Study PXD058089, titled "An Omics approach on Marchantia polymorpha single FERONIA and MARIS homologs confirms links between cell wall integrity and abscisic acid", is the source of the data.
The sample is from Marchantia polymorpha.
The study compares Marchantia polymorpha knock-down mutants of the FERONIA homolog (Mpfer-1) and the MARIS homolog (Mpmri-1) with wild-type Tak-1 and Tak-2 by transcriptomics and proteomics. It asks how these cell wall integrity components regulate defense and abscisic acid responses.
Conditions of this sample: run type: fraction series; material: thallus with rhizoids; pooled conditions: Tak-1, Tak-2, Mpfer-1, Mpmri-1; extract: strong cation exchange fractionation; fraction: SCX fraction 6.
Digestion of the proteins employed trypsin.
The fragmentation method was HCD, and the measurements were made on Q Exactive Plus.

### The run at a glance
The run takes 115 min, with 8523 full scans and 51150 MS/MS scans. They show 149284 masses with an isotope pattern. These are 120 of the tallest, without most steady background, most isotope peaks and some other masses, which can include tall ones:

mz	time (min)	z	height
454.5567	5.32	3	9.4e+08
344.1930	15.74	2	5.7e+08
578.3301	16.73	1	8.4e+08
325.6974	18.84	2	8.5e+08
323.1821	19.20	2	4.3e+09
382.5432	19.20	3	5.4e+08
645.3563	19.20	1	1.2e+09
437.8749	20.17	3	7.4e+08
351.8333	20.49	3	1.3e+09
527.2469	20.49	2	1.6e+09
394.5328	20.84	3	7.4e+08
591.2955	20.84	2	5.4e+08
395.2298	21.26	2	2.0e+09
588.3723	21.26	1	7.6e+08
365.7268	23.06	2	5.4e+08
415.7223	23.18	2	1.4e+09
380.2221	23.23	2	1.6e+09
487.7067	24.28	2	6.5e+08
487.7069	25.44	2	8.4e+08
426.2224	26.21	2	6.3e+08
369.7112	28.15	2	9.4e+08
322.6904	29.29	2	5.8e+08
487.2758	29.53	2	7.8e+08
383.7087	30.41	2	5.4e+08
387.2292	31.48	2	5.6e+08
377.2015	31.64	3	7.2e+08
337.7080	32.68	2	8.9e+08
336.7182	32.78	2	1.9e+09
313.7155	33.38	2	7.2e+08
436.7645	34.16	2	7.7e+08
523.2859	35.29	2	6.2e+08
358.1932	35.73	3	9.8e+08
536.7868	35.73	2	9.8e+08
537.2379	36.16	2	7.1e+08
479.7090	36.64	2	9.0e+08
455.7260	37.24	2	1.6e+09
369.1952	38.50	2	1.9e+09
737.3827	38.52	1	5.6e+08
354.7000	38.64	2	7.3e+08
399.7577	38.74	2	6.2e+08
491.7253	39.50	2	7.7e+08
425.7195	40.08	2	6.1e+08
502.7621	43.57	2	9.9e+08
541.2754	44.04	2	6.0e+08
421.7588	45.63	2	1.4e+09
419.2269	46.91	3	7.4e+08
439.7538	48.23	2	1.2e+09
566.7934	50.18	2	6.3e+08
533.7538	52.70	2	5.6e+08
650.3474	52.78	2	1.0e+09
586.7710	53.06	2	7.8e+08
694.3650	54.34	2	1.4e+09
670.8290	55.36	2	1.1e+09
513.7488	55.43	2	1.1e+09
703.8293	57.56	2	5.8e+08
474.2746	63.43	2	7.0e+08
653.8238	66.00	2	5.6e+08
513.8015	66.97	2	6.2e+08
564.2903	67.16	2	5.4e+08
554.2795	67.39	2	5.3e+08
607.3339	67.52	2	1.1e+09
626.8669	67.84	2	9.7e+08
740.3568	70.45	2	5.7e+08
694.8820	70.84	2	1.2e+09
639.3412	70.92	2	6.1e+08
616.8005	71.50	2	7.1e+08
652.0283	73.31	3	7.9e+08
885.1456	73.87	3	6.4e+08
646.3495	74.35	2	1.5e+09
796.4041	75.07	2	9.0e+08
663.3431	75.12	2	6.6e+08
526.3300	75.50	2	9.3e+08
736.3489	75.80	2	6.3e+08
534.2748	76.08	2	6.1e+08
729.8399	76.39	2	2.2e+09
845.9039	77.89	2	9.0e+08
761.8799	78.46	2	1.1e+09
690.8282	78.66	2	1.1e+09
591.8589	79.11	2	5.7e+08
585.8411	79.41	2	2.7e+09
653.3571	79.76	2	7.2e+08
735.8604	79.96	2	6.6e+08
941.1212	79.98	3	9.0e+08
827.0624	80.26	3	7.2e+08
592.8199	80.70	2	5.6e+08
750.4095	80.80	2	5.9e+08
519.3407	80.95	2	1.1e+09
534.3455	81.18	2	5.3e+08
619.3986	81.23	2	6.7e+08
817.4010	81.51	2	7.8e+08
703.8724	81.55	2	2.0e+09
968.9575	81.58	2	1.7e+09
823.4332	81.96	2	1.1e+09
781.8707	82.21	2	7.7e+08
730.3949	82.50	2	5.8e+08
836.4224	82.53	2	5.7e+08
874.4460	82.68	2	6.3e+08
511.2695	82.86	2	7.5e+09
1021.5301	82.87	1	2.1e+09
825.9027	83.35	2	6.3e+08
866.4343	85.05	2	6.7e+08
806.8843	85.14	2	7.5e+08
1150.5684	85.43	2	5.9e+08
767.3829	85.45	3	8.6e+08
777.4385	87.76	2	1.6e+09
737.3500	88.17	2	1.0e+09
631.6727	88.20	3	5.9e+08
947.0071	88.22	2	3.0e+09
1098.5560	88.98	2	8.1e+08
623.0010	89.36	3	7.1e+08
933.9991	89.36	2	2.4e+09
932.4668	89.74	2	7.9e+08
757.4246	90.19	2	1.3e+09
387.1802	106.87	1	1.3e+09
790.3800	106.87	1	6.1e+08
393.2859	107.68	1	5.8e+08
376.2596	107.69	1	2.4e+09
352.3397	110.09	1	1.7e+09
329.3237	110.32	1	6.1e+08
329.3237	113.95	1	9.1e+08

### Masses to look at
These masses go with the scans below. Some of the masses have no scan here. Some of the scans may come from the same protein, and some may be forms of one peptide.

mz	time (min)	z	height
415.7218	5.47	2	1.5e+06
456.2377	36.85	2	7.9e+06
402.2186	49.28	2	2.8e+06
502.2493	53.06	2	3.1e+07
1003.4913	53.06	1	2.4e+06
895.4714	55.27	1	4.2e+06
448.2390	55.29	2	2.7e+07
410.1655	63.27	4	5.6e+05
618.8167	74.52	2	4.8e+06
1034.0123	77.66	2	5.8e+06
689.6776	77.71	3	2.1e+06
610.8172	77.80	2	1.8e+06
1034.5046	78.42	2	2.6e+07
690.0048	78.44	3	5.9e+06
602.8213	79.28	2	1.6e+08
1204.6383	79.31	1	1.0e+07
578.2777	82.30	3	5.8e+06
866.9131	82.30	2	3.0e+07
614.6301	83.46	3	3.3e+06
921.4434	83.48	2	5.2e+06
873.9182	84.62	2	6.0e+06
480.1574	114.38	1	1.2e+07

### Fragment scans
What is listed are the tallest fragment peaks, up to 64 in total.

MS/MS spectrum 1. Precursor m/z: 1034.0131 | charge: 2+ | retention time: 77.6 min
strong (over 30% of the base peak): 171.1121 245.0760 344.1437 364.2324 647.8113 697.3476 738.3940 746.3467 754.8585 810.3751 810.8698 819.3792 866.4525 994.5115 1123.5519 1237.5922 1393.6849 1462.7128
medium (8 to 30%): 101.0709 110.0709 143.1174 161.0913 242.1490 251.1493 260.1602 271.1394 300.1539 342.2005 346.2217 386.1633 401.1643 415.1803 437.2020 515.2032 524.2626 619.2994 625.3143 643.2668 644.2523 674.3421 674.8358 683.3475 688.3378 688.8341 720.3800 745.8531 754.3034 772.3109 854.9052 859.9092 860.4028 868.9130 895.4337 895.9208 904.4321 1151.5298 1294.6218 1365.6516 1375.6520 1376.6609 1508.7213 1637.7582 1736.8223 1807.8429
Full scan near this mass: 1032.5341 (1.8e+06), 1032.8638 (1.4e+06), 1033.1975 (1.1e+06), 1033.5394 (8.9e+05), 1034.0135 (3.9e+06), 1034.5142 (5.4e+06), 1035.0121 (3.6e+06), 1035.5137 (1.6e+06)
Top candidate: HLIC(+57.02)TLQQENGVDEVAVAA
Match probability: 0.99
Fragment ions: 101.0709 -> imm(Q), 110.0709 -> imm(H), 143.1174 -> int VA-CO, 161.0913 -> y2, 171.1121 -> int VA, 242.1490 -> y3-H2O, 245.0760 -> int DE, 251.1493 -> b2, 260.1602 -> y3, 271.1394 -> int NGV, 300.1539 -> int EVA, 344.1437 -> int VDE, 346.2217 -> b3-H2O, 364.2324 -> b3, 386.1633 -> int QQE, 401.1643 -> int GVDE, 415.1803 -> int DEVA, 524.2626 -> b4, 619.2994 -> b10++, 625.3143 -> b5, 647.8113 -> b11++, 688.3378 -> b12-H2O++, 688.8341 -> b12-NH3++, 697.3476 -> b12++, 720.3800 -> b6-H2O, 738.3940 -> b6, 745.8531 -> b13-H2O++, 746.3467 -> b13-NH3++, 754.8585 -> b13++, 810.3751 -> b14-H2O++, 810.8698 -> b14-NH3++, 819.3792 -> b14++, 859.9092 -> b15-H2O++, 860.4028 -> b15-NH3++, 866.4525 -> b7, 868.9130 -> b15++, 895.4337 -> b16-H2O++, 895.9208 -> b16-NH3++, 904.4321 -> b16++, 994.5115 -> b8, 1123.5519 -> b9, 1237.5922 -> b10, 1294.6218 -> b11, 1376.6609 -> b12-NH3, 1393.6849 -> b12, 1508.7213 -> b13, 1637.7582 -> b14, 1736.8223 -> b15, 1807.8429 -> b16

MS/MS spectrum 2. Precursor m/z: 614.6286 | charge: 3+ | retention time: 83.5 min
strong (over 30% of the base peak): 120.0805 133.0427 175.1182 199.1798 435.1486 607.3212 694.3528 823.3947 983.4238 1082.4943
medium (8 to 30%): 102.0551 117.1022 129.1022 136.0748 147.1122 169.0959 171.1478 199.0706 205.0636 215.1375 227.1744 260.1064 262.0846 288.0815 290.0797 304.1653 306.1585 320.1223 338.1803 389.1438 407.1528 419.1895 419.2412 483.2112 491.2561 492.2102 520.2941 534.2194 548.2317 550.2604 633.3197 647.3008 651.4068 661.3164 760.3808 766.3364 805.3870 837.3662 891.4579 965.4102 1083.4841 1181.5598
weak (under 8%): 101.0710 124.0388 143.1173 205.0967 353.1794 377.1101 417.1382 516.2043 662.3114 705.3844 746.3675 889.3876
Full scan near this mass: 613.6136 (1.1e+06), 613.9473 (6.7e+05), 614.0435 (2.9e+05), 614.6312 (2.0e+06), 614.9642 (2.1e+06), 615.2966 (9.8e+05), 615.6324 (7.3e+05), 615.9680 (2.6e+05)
Top candidate: IIDDGFVVC(+57.02)ESSTIMR
Match probability: 0.99
Fragment ions: 102.0551 -> imm(E), 120.0805 -> imm(F), 133.0427 -> imm(C(cam)), 175.1182 -> y1, 199.1798 -> a2, 205.0967 -> int GF, 215.1375 -> int TI, 227.1744 -> b2, 260.1064 -> int VC(+57.02), 262.0846 -> int C(+57.02)E-CO, 288.0815 -> int DDG, 290.0797 -> int C(+57.02)E, 304.1653 -> y5++, 306.1585 -> y2, 320.1223 -> int DGF, 377.1101 -> int C(+57.02)ES, 419.1895 -> int DGFV, 419.2412 -> y3, 435.1486 -> int DDGF, 483.2112 -> y8-H2O++, 520.2941 -> y4, 607.3212 -> y5, 633.3197 -> a6, 661.3164 -> b6, 694.3528 -> y6, 760.3808 -> b7, 805.3870 -> y7-H2O, 823.3947 -> y7, 965.4102 -> y8-H2O, 983.4238 -> y8, 1082.4943 -> y9, 1181.5598 -> y10

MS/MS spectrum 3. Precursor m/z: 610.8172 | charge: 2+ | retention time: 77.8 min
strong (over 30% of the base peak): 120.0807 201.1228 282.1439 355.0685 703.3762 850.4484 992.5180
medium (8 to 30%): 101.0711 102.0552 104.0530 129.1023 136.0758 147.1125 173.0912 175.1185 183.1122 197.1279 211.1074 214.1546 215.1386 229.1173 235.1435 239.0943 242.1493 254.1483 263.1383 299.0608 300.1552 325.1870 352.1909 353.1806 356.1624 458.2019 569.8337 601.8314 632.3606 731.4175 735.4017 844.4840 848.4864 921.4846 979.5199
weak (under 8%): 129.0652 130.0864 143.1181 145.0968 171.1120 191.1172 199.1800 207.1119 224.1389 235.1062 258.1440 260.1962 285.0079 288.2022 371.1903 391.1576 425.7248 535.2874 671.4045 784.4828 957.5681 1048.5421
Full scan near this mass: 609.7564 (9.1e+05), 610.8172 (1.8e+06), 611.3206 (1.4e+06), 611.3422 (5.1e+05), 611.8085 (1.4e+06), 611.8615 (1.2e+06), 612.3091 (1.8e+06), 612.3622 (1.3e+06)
Top candidate: EVAAFPASW(+15.99)VK
Match probability: 0.70
Alternatives: something else (0.30)
Fragment ions: 102.0552 -> a1, 120.0807 -> imm(F), 129.1023 -> y1-H2O, 130.0864 -> y1-NH3, 143.1181 -> int VA-CO, 147.1125 -> y1, 171.1120 -> int VA, 201.1228 -> a2, 211.1074 -> b2-H2O, 229.1173 -> b2, 242.1493 -> int VAA, 282.1439 -> b3-H2O, 300.1552 -> b3, 352.1909 -> y6++, 353.1806 -> b4-H2O, 371.1903 -> b4, 425.7248 -> y7++, 458.2019 -> int PASW(+15.99), 535.2874 -> y4, 703.3762 -> y6, 850.4484 -> y7, 921.4846 -> y8, 992.5180 -> y9

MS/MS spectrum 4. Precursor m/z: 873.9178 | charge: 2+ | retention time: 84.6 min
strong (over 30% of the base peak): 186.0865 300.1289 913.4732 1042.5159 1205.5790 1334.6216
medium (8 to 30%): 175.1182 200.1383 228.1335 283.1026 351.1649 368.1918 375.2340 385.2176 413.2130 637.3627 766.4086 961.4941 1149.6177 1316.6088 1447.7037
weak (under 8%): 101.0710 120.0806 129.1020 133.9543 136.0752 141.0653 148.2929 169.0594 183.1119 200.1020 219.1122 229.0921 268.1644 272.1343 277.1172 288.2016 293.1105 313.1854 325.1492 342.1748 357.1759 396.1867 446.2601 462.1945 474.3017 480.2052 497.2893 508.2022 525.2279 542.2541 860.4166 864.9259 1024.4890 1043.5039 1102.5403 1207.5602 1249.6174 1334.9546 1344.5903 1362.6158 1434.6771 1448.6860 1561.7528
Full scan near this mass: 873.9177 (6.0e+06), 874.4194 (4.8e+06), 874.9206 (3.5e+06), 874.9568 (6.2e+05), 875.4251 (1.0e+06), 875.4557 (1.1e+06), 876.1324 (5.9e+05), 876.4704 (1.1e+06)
Top candidate: ANNIEYEFEYVSLR
Match probability: 0.99
Fragment ions: 120.0806 -> imm(F), 136.0752 -> imm(Y), 169.0594 -> b2-NH3, 175.1182 -> y1, 186.0865 -> b2, 200.1383 -> int NI-CO, 228.1335 -> int NI, 229.0921 -> int NN, 272.1343 -> a3, 277.1172 -> int EF, 283.1026 -> b3-NH3, 288.2016 -> y2, 293.1105 -> int EY, 300.1289 -> b3, 342.1748 -> int NNI, 357.1759 -> int NIE, 375.2340 -> y3, 385.2176 -> a4, 396.1867 -> b4-NH3, 413.2130 -> b4, 474.3017 -> y4, 525.2279 -> b5-NH3, 542.2541 -> b5, 637.3627 -> y5, 766.4086 -> y6, 913.4732 -> y7, 1042.5159 -> y8, 1205.5790 -> y9, 1316.6088 -> y10-H2O, 1334.6216 -> y10, 1447.7037 -> y11, 1561.7528 -> y12

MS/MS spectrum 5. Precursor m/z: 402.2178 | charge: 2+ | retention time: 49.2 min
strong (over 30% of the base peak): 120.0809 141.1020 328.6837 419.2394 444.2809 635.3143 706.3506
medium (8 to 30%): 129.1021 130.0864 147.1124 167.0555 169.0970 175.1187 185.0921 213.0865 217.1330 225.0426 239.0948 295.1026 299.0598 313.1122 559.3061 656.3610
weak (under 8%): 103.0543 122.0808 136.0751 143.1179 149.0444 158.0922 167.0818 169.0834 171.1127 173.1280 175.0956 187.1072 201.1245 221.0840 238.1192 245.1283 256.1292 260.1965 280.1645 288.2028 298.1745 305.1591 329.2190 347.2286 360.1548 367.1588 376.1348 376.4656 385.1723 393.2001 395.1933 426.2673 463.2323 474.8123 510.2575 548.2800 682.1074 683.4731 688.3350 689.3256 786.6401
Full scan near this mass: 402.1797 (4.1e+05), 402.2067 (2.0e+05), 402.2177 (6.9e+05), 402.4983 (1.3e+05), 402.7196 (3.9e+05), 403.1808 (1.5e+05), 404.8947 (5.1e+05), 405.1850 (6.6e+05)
Top candidate: FPDPSLK
Match probability: 0.99
Fragment ions: 120.0809 -> imm(F), 129.1021 -> y1-H2O, 130.0864 -> y1-NH3, 147.1124 -> y1, 217.1330 -> a2, 245.1283 -> b2, 260.1965 -> y2, 280.1645 -> int PSL-H2O, 298.1745 -> int PSL, 328.6837 -> y6++, 329.2190 -> y3-H2O, 347.2286 -> y3, 360.1548 -> b3, 426.2673 -> y4-H2O, 444.2809 -> y4, 510.2575 -> int PDPSL, 559.3061 -> y5, 656.3610 -> y6

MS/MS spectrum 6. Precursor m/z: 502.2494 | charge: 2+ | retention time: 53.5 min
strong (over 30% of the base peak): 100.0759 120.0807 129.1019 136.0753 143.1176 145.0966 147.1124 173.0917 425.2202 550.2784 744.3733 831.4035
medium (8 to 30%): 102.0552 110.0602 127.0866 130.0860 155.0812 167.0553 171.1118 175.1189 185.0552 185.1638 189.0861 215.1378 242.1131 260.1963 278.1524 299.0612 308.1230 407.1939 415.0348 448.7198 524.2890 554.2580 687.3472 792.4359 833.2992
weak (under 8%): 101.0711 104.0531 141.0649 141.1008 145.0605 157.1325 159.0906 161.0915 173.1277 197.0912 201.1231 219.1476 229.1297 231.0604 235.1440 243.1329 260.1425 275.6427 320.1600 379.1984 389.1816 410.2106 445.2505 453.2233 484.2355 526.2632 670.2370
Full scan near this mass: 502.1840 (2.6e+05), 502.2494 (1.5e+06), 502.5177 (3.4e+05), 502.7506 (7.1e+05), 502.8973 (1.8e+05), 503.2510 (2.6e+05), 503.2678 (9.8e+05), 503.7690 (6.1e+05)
Top candidate: ATSGYVFMK
Match probability: 0.99
Fragment ions: 104.0531 -> imm(M), 120.0807 -> imm(F), 129.1019 -> y1-H2O, 130.0860 -> y1-NH3, 136.0753 -> imm(Y), 145.0605 -> int SG, 145.0966 -> a2, 147.1124 -> y1, 155.0812 -> b2-H2O, 161.0915 -> int TS-CO, 173.0917 -> b2, 189.0861 -> int TS, 242.1131 -> b3-H2O, 260.1425 -> y2-H2O, 278.1524 -> y2, 308.1230 -> int SGY, 320.1600 -> int GYV, 407.1939 -> int SGYV, 425.2202 -> y3, 524.2890 -> y4, 687.3472 -> y5, 744.3733 -> y6, 831.4035 -> y7

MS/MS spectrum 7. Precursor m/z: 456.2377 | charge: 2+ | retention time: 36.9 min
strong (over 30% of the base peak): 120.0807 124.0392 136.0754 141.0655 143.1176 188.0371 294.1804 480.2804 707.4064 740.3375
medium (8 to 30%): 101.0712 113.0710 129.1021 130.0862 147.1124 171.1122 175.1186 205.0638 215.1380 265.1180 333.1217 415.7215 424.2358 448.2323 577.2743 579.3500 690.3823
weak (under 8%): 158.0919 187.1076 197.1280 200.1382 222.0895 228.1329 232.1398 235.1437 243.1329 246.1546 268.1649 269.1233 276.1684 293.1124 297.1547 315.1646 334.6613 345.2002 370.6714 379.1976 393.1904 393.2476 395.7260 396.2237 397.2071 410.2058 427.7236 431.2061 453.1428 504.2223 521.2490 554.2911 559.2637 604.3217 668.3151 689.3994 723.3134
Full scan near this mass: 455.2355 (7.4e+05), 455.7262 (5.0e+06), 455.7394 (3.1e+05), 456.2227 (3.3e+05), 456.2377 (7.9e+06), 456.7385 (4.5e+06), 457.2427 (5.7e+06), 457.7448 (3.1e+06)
Top candidate: GM(+15.99)QVSVFK
Match probability: 0.99
Fragment ions: 101.0712 -> imm(Q), 120.0807 -> imm(F), 129.1021 -> y1-H2O, 130.0862 -> y1-NH3, 141.0655 -> b2-CH4SO, 147.1124 -> y1, 205.0638 -> b2, 269.1233 -> b3-CH4SO, 276.1684 -> y2-H2O, 294.1804 -> y2, 297.1547 -> int QVS-H2O, 315.1646 -> int QVS, 333.1217 -> b3, 345.2002 -> y6-H2O++, 393.2476 -> y3, 395.7260 -> y7-CH4SO++, 424.2358 -> prec-CH4SO++, 427.7236 -> y7++, 480.2804 -> y4, 554.2911 -> b6-CH4SO, 579.3500 -> y5, 689.3994 -> y6-H2O, 690.3823 -> y6-NH3, 707.4064 -> y6

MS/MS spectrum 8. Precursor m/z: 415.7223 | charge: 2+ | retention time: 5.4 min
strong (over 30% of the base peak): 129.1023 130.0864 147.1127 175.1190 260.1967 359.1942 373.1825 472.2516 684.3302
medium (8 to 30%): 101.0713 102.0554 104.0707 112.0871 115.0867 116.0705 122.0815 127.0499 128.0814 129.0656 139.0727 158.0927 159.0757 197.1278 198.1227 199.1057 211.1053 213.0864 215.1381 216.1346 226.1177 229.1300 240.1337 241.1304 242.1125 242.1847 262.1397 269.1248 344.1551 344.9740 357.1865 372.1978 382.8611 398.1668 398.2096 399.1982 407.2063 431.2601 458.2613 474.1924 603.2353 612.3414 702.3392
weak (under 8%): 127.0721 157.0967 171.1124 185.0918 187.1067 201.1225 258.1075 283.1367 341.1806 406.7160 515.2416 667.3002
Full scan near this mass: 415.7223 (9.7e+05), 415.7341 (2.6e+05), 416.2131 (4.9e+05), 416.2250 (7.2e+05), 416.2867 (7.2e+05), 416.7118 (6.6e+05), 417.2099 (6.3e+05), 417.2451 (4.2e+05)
Top candidate: RTDVPDK
Match probability: 0.95
Fragment ions: 112.0871 -> imm(R-NH3), 129.1023 -> y1-H2O, 130.0864 -> y1-NH3, 147.1127 -> y1, 241.1304 -> b2-NH3, 262.1397 -> y2, 341.1806 -> y3-H2O, 359.1942 -> y3, 373.1825 -> b3, 406.7160 -> prec-H2O++, 407.2063 -> prec-NH3++, 458.2613 -> y4, 472.2516 -> b4, 667.3002 -> b6-NH3, 684.3302 -> b6

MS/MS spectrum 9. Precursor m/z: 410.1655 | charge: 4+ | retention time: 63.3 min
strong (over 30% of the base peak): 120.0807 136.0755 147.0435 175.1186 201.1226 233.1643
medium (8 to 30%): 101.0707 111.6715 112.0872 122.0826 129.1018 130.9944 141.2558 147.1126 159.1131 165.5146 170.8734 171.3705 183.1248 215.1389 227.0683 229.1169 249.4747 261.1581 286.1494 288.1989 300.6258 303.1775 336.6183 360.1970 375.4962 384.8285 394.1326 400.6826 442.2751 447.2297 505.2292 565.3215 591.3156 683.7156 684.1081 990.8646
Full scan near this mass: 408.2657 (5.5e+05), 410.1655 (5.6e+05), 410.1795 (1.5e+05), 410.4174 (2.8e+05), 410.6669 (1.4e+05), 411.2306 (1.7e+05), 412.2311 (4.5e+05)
Top candidate: unidentified

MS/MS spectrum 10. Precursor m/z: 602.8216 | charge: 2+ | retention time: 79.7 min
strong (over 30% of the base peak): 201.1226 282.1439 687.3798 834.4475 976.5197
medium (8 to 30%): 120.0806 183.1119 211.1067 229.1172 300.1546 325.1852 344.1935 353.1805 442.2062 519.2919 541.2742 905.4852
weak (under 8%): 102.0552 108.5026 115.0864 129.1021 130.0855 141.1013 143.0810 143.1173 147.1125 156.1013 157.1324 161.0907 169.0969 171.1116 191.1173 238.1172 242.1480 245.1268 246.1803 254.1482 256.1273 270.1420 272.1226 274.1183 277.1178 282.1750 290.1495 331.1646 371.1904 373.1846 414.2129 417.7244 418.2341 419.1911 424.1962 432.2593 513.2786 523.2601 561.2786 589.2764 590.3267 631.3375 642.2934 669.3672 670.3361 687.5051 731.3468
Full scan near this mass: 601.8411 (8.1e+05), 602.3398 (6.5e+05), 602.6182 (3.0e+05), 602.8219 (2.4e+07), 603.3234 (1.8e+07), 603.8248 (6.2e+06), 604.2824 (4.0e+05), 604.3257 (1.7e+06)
Top candidate: EVAAFPASWVK
Match probability: 0.99
Fragment ions: 102.0552 -> a1, 115.0864 -> int AA-CO, 120.0806 -> imm(F), 129.1021 -> y1-H2O, 130.0855 -> y1-NH3, 141.1013 -> int PA-CO, 143.0810 -> int AA, 143.1173 -> int VA-CO, 147.1125 -> y1, 169.0969 -> int PA, 171.1116 -> int VA, 201.1226 -> a2, 211.1067 -> b2-H2O, 229.1172 -> b2, 238.1172 -> int PAS-H2O, 242.1480 -> int VAA, 245.1268 -> int FP, 246.1803 -> y2, 256.1273 -> int PAS, 274.1183 -> int SW, 282.1439 -> b3-H2O, 290.1495 -> int AAF, 300.1546 -> b3, 344.1935 -> y6++, 353.1805 -> b4-H2O, 371.1904 -> b4, 373.1846 -> int SWV, 417.7244 -> y7++, 432.2593 -> y3, 442.2062 -> int PASW, 519.2919 -> y4, 541.2742 -> int PASWV, 590.3267 -> y5, 669.3672 -> y6-H2O, 687.3798 -> y6, 834.4475 -> y7, 905.4852 -> y8, 976.5197 -> y9

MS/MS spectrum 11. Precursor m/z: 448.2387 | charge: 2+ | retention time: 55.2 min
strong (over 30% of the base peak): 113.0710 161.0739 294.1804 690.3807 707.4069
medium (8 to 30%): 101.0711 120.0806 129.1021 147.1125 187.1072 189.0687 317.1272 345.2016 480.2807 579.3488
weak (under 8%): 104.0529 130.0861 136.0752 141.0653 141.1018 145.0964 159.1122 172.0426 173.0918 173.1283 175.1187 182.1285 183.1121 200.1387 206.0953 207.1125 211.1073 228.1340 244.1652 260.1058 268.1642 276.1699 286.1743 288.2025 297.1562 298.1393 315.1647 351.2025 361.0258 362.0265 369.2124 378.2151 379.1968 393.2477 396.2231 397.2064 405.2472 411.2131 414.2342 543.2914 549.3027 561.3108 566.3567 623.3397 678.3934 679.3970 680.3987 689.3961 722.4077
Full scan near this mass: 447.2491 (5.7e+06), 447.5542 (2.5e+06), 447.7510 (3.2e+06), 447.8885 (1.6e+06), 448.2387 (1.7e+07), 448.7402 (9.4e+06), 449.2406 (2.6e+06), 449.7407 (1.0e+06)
Relative to scan 7, this peptide measures about 16.00 Da lighter. The peaks in common include scan 7's y1, y2, y3, y4, y5 and y6. Moved by the same mass: that scan's b2 to 189.0687, b3 to 317.1272.
Top candidate: GMQVSVFK
Match probability: 0.99
Fragment ions: 101.0711 -> imm(Q), 104.0529 -> imm(M), 120.0806 -> imm(F), 129.1021 -> y1-H2O, 130.0861 -> y1-NH3, 147.1125 -> y1, 159.1122 -> int VS-CO, 161.0739 -> a2, 187.1072 -> int VS, 189.0687 -> b2, 200.1387 -> int QV-CO, 228.1340 -> int QV, 260.1058 -> int MQ, 268.1642 -> int VSV-H2O, 276.1699 -> y2-H2O, 286.1743 -> int VSV, 294.1804 -> y2, 297.1562 -> int QVS-H2O, 315.1647 -> int QVS, 317.1272 -> b3, 345.2016 -> y6-H2O++, 393.2477 -> y3, 411.2131 -> y7-NH3++, 414.2342 -> int QVSV, 480.2807 -> y4, 579.3488 -> y5, 689.3961 -> y6-H2O, 690.3807 -> y6-NH3, 707.4069 -> y6

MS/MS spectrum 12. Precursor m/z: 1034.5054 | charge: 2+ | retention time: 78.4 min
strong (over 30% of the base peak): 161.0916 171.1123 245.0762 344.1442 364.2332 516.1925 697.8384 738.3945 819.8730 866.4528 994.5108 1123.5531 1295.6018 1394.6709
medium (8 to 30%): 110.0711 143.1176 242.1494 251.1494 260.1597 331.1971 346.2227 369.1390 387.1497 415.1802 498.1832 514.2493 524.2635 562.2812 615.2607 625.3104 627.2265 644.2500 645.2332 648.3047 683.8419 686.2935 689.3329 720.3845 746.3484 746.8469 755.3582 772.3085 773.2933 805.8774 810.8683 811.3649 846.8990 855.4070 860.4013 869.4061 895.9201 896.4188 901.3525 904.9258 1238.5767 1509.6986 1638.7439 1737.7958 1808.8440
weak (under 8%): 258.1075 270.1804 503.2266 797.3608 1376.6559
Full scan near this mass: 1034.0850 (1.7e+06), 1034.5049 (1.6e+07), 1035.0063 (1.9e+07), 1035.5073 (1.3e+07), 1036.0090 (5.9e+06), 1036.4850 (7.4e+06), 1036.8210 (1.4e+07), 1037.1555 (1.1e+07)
Compared with scan 1, this peptide measures about 0.98 Da heavier. The peaks in common include scan 1's b4, b5, b6, b7, b8, b9, y2 and y3. Moved by the same mass, divided by the ion's charge: scan 1's b10 to 1238.5767, b11 to 1295.6018, b11++ to 648.3047, b12 to 1394.6709, b12++ to 697.8384.
Top candidate: HLIC(+57.02)TLQQEN(+0.98)GVDEVAVAA
Match probability: 0.99
Fragment ions: 110.0711 -> imm(H), 143.1176 -> int VA-CO, 161.0916 -> y2, 171.1123 -> int VA, 242.1494 -> y3-H2O, 245.0762 -> int EN(+0.98), 251.1494 -> b2, 258.1075 -> int QE, 260.1597 -> y3, 270.1804 -> int VAV, 331.1971 -> y4, 344.1442 -> int VDE, 346.2227 -> b3-H2O, 364.2332 -> b3, 387.1497 -> int N(+0.98)GVD, 415.1802 -> int DEVA, 503.2266 -> int C(+57.02)TLQ, 524.2635 -> b4, 562.2812 -> b9++, 625.3104 -> b5, 648.3047 -> b11++, 697.8384 -> b12++, 720.3845 -> b6-H2O, 738.3945 -> b6, 746.3484 -> b13-H2O++, 746.8469 -> b13-H2O++ iso1, 755.3582 -> b13++, 810.8683 -> b14-H2O++, 811.3649 -> b14-NH3++, 819.8730 -> b14++, 860.4013 -> b15-H2O++, 866.4528 -> b7, 869.4061 -> b15++, 895.9201 -> b16-H2O++, 896.4188 -> b16-NH3++, 904.9258 -> b16++, 994.5108 -> b8, 1123.5531 -> b9, 1238.5767 -> b10, 1295.6018 -> b11, 1376.6559 -> b12-H2O, 1394.6709 -> b12, 1509.6986 -> b13, 1638.7439 -> b14, 1737.7958 -> b15, 1808.8440 -> b16

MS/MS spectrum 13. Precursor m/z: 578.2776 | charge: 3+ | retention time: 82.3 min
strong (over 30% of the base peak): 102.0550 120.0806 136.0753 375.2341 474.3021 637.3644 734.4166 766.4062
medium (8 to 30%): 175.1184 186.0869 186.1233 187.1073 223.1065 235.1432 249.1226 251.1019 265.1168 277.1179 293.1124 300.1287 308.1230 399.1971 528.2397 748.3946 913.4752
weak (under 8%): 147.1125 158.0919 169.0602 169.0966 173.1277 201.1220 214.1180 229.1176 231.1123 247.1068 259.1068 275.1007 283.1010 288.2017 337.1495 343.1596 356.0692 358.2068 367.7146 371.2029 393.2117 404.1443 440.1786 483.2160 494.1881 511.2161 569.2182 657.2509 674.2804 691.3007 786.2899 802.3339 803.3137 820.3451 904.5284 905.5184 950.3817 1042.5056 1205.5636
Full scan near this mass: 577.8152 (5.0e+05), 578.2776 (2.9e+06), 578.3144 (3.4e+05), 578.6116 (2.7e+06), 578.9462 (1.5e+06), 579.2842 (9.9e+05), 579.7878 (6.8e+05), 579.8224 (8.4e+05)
Top candidate: ANNVEYEFEYVSLR
Match probability: 0.99
Fragment ions: 102.0550 -> imm(E), 120.0806 -> imm(F), 136.0753 -> imm(Y), 158.0919 -> a2, 169.0602 -> b2-NH3, 169.0966 -> int VS-H2O, 173.1277 -> int SL-CO, 175.1184 -> y1, 186.0869 -> b2, 186.1233 -> int NV-CO, 187.1073 -> int VS, 201.1220 -> int SL, 214.1180 -> int NV, 229.1176 -> int VE, 249.1226 -> int EF-CO, 259.1068 -> int EF-H2O, 265.1168 -> int EY-CO, 275.1007 -> int EY-H2O, 277.1179 -> int EF, 283.1010 -> b3-NH3, 288.2017 -> y2, 293.1124 -> int EY, 300.1287 -> b3, 343.1596 -> int NVE, 358.2068 -> y3-NH3, 371.2029 -> a4, 375.2341 -> y3, 399.1971 -> b4, 440.1786 -> int YEF, 474.3021 -> y4, 511.2161 -> b5-NH3, 528.2397 -> b5, 569.2182 -> int EYEF, 637.3644 -> y5, 674.2804 -> b6-NH3, 691.3007 -> b6, 748.3946 -> y6-H2O, 766.4062 -> y6, 802.3339 -> b7-H2O, 803.3137 -> b7-NH3, 820.3451 -> b7, 913.4752 -> y7, 950.3817 -> b8-NH3

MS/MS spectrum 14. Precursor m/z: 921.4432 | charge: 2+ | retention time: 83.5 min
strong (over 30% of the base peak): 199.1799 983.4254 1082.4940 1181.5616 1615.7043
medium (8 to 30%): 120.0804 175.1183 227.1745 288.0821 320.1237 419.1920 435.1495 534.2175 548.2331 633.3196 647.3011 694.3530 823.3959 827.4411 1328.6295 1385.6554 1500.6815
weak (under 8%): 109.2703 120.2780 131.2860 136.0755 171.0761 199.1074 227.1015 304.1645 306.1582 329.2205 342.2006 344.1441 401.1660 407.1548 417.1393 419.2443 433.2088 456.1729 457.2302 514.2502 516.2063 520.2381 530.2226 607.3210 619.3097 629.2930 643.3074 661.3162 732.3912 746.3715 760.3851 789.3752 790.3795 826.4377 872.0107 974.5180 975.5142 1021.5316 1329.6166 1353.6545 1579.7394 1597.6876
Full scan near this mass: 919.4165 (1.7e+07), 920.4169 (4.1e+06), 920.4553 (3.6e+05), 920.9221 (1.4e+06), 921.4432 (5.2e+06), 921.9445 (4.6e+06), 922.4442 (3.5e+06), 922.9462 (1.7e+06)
Same neutral mass as scan 2, in a different charge state and at about the same time. The peaks in common include that scan's y2, y3, y5, y6, y7, y8, y9 and y10.
Top candidate: IIDDGFVVC(+57.02)ESSTIMR
Match probability: 0.99
Fragment ions: 120.0804 -> imm(F), 175.1183 -> y1, 199.1799 -> a2, 227.1745 -> b2, 288.0821 -> int DDG, 304.1645 -> int GFV, 306.1582 -> y2, 320.1237 -> int DGF, 342.2006 -> b3, 344.1441 -> int IDD, 401.1660 -> int IDDG, 419.1920 -> int DGFV, 419.2443 -> y3, 433.2088 -> int STIM, 435.1495 -> int DDGF, 457.2302 -> b4, 514.2502 -> b5, 607.3210 -> y5, 633.3196 -> a6, 643.3074 -> b6-H2O, 661.3162 -> b6, 694.3530 -> y6, 732.3912 -> a7, 760.3851 -> b7, 823.3959 -> y7, 983.4254 -> y8, 1082.4940 -> y9, 1181.5616 -> y10, 1328.6295 -> y11, 1385.6554 -> y12, 1500.6815 -> y13, 1597.6876 -> y14-H2O, 1615.7043 -> y14

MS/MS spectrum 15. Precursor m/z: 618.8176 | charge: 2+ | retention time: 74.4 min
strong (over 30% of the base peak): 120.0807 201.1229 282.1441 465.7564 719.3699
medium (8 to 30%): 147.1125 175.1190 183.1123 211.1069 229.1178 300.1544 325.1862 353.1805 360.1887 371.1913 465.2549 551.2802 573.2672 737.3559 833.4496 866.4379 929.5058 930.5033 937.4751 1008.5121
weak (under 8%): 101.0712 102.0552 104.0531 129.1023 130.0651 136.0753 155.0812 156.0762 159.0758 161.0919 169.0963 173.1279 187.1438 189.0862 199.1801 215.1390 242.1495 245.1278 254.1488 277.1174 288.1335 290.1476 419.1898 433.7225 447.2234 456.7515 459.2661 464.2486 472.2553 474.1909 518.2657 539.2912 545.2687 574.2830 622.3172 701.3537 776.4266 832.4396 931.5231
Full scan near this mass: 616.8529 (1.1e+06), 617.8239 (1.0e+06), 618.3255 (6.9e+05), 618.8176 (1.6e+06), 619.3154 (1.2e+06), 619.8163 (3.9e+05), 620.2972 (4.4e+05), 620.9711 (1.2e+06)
Relative to scan 10, the neutral mass is about 31.99 Da heavier. Shared peaks include scan 10's b2, b3, b4 and y1. Moved by the same mass, divided by the ion's charge: that scan's y3 to 464.2486, y4 to 551.2802, y5 to 622.3172, y6 to 719.3699, y6++ to 360.1887.
Top candidate: EVAAFPASW(+31.99)VK
Match probability: 0.90
Fragment ions: 102.0552 -> a1, 120.0807 -> imm(F), 129.1023 -> y1-H2O, 147.1125 -> y1, 159.0758 -> int AS, 169.0963 -> int PA, 201.1229 -> a2, 211.1069 -> b2-H2O, 229.1178 -> b2, 242.1495 -> int VAA, 245.1278 -> int FP, 282.1441 -> b3-H2O, 290.1476 -> int AAF, 300.1544 -> b3, 353.1805 -> b4-H2O, 360.1887 -> y6++, 371.1913 -> b4, 433.7225 -> y7++, 447.2234 -> y3-NH3, 464.2486 -> y3, 551.2802 -> y4, 573.2672 -> int PASW(+31.99)V, 622.3172 -> y5, 701.3537 -> y6-H2O, 719.3699 -> y6, 866.4379 -> y7, 937.4751 -> y8, 1008.5121 -> y9

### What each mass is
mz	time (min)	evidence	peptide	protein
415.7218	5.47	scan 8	RTDVPDK	Dehydroascorbate reductase (A0AAF6AZ00)
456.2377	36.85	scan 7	GM(+15.99)QVSVFK	GST N-terminal domain-containing protein (A0AAF6BD26)
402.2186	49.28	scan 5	FPDPSLK	Dehydroascorbate reductase (A0AAF6AZ00)
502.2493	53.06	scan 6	ATSGYVFMK	GST N-terminal domain-containing protein (A0AAF6BD26)
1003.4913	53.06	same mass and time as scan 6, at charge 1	ATSGYVFMK	GST N-terminal domain-containing protein (A0AAF6BD26)
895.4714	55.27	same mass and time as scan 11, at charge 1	GMQVSVFK	GST N-terminal domain-containing protein (A0AAF6BD26)
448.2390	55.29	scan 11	GMQVSVFK	GST N-terminal domain-containing protein (A0AAF6BD26)
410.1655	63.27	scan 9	unassigned	-
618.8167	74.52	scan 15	EVAAFPASW(+31.99)VK	Glycine cleavage system P protein (A0A176W5Y8)
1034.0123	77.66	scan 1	HLIC(+57.02)TLQQENGVDEVAVAA	Glycine cleavage system P protein (A0A176W5Y8)
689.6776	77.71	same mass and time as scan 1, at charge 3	HLIC(+57.02)TLQQENGVDEVAVAA	Glycine cleavage system P protein (A0A176W5Y8)
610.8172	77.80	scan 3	EVAAFPASW(+15.99)VK (uncertain)	Glycine cleavage system P protein (A0A176W5Y8), if the peptide is right
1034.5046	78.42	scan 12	HLIC(+57.02)TLQQEN(+0.98)GVDEVAVAA	Glycine cleavage system P protein (A0A176W5Y8)
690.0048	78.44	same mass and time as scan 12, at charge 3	HLIC(+57.02)TLQQEN(+0.98)GVDEVAVAA	Glycine cleavage system P protein (A0A176W5Y8)
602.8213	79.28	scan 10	EVAAFPASWVK	Glycine cleavage system P protein (A0A176W5Y8)
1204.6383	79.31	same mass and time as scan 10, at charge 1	EVAAFPASWVK	Glycine cleavage system P protein (A0A176W5Y8)
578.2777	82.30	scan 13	ANNVEYEFEYVSLR	a variant or close relative of GST N-terminal domain-containing protein (A0AAF6BD26)
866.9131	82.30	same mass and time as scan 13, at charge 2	ANNVEYEFEYVSLR	a variant or close relative of GST N-terminal domain-containing protein (A0AAF6BD26)
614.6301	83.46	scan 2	IIDDGFVVC(+57.02)ESSTIMR	GST N-terminal domain-containing protein (A0AAF6BD26)
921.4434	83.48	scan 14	IIDDGFVVC(+57.02)ESSTIMR	GST N-terminal domain-containing protein (A0AAF6BD26)
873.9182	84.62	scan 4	ANNIEYEFEYVSLR	GST N-terminal domain-containing protein (A0AAF6BD26)
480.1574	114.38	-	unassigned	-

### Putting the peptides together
- Scans 1, 10, 12 and 15: 2 peptides of Glycine cleavage system P protein (AXG93_1062s1130, A0A176W5Y8). These scans cover residues 996-1006 and 1025-1043 of its 1043 residues. Scan 3 may belong here too.
- Scans 2, 4, 6, 7, 11, 13 and 14: 5 peptides of GST N-terminal domain-containing protein (Mp_4g23710, A0AAF6BD26) or of its close relatives.
- Scans 5 and 8: 2 peptides of Dehydroascorbate reductase (Mp_3g09320, A0AAF6AZ00). These scans cover residues 171-177 and 281-287 of its 309 residues.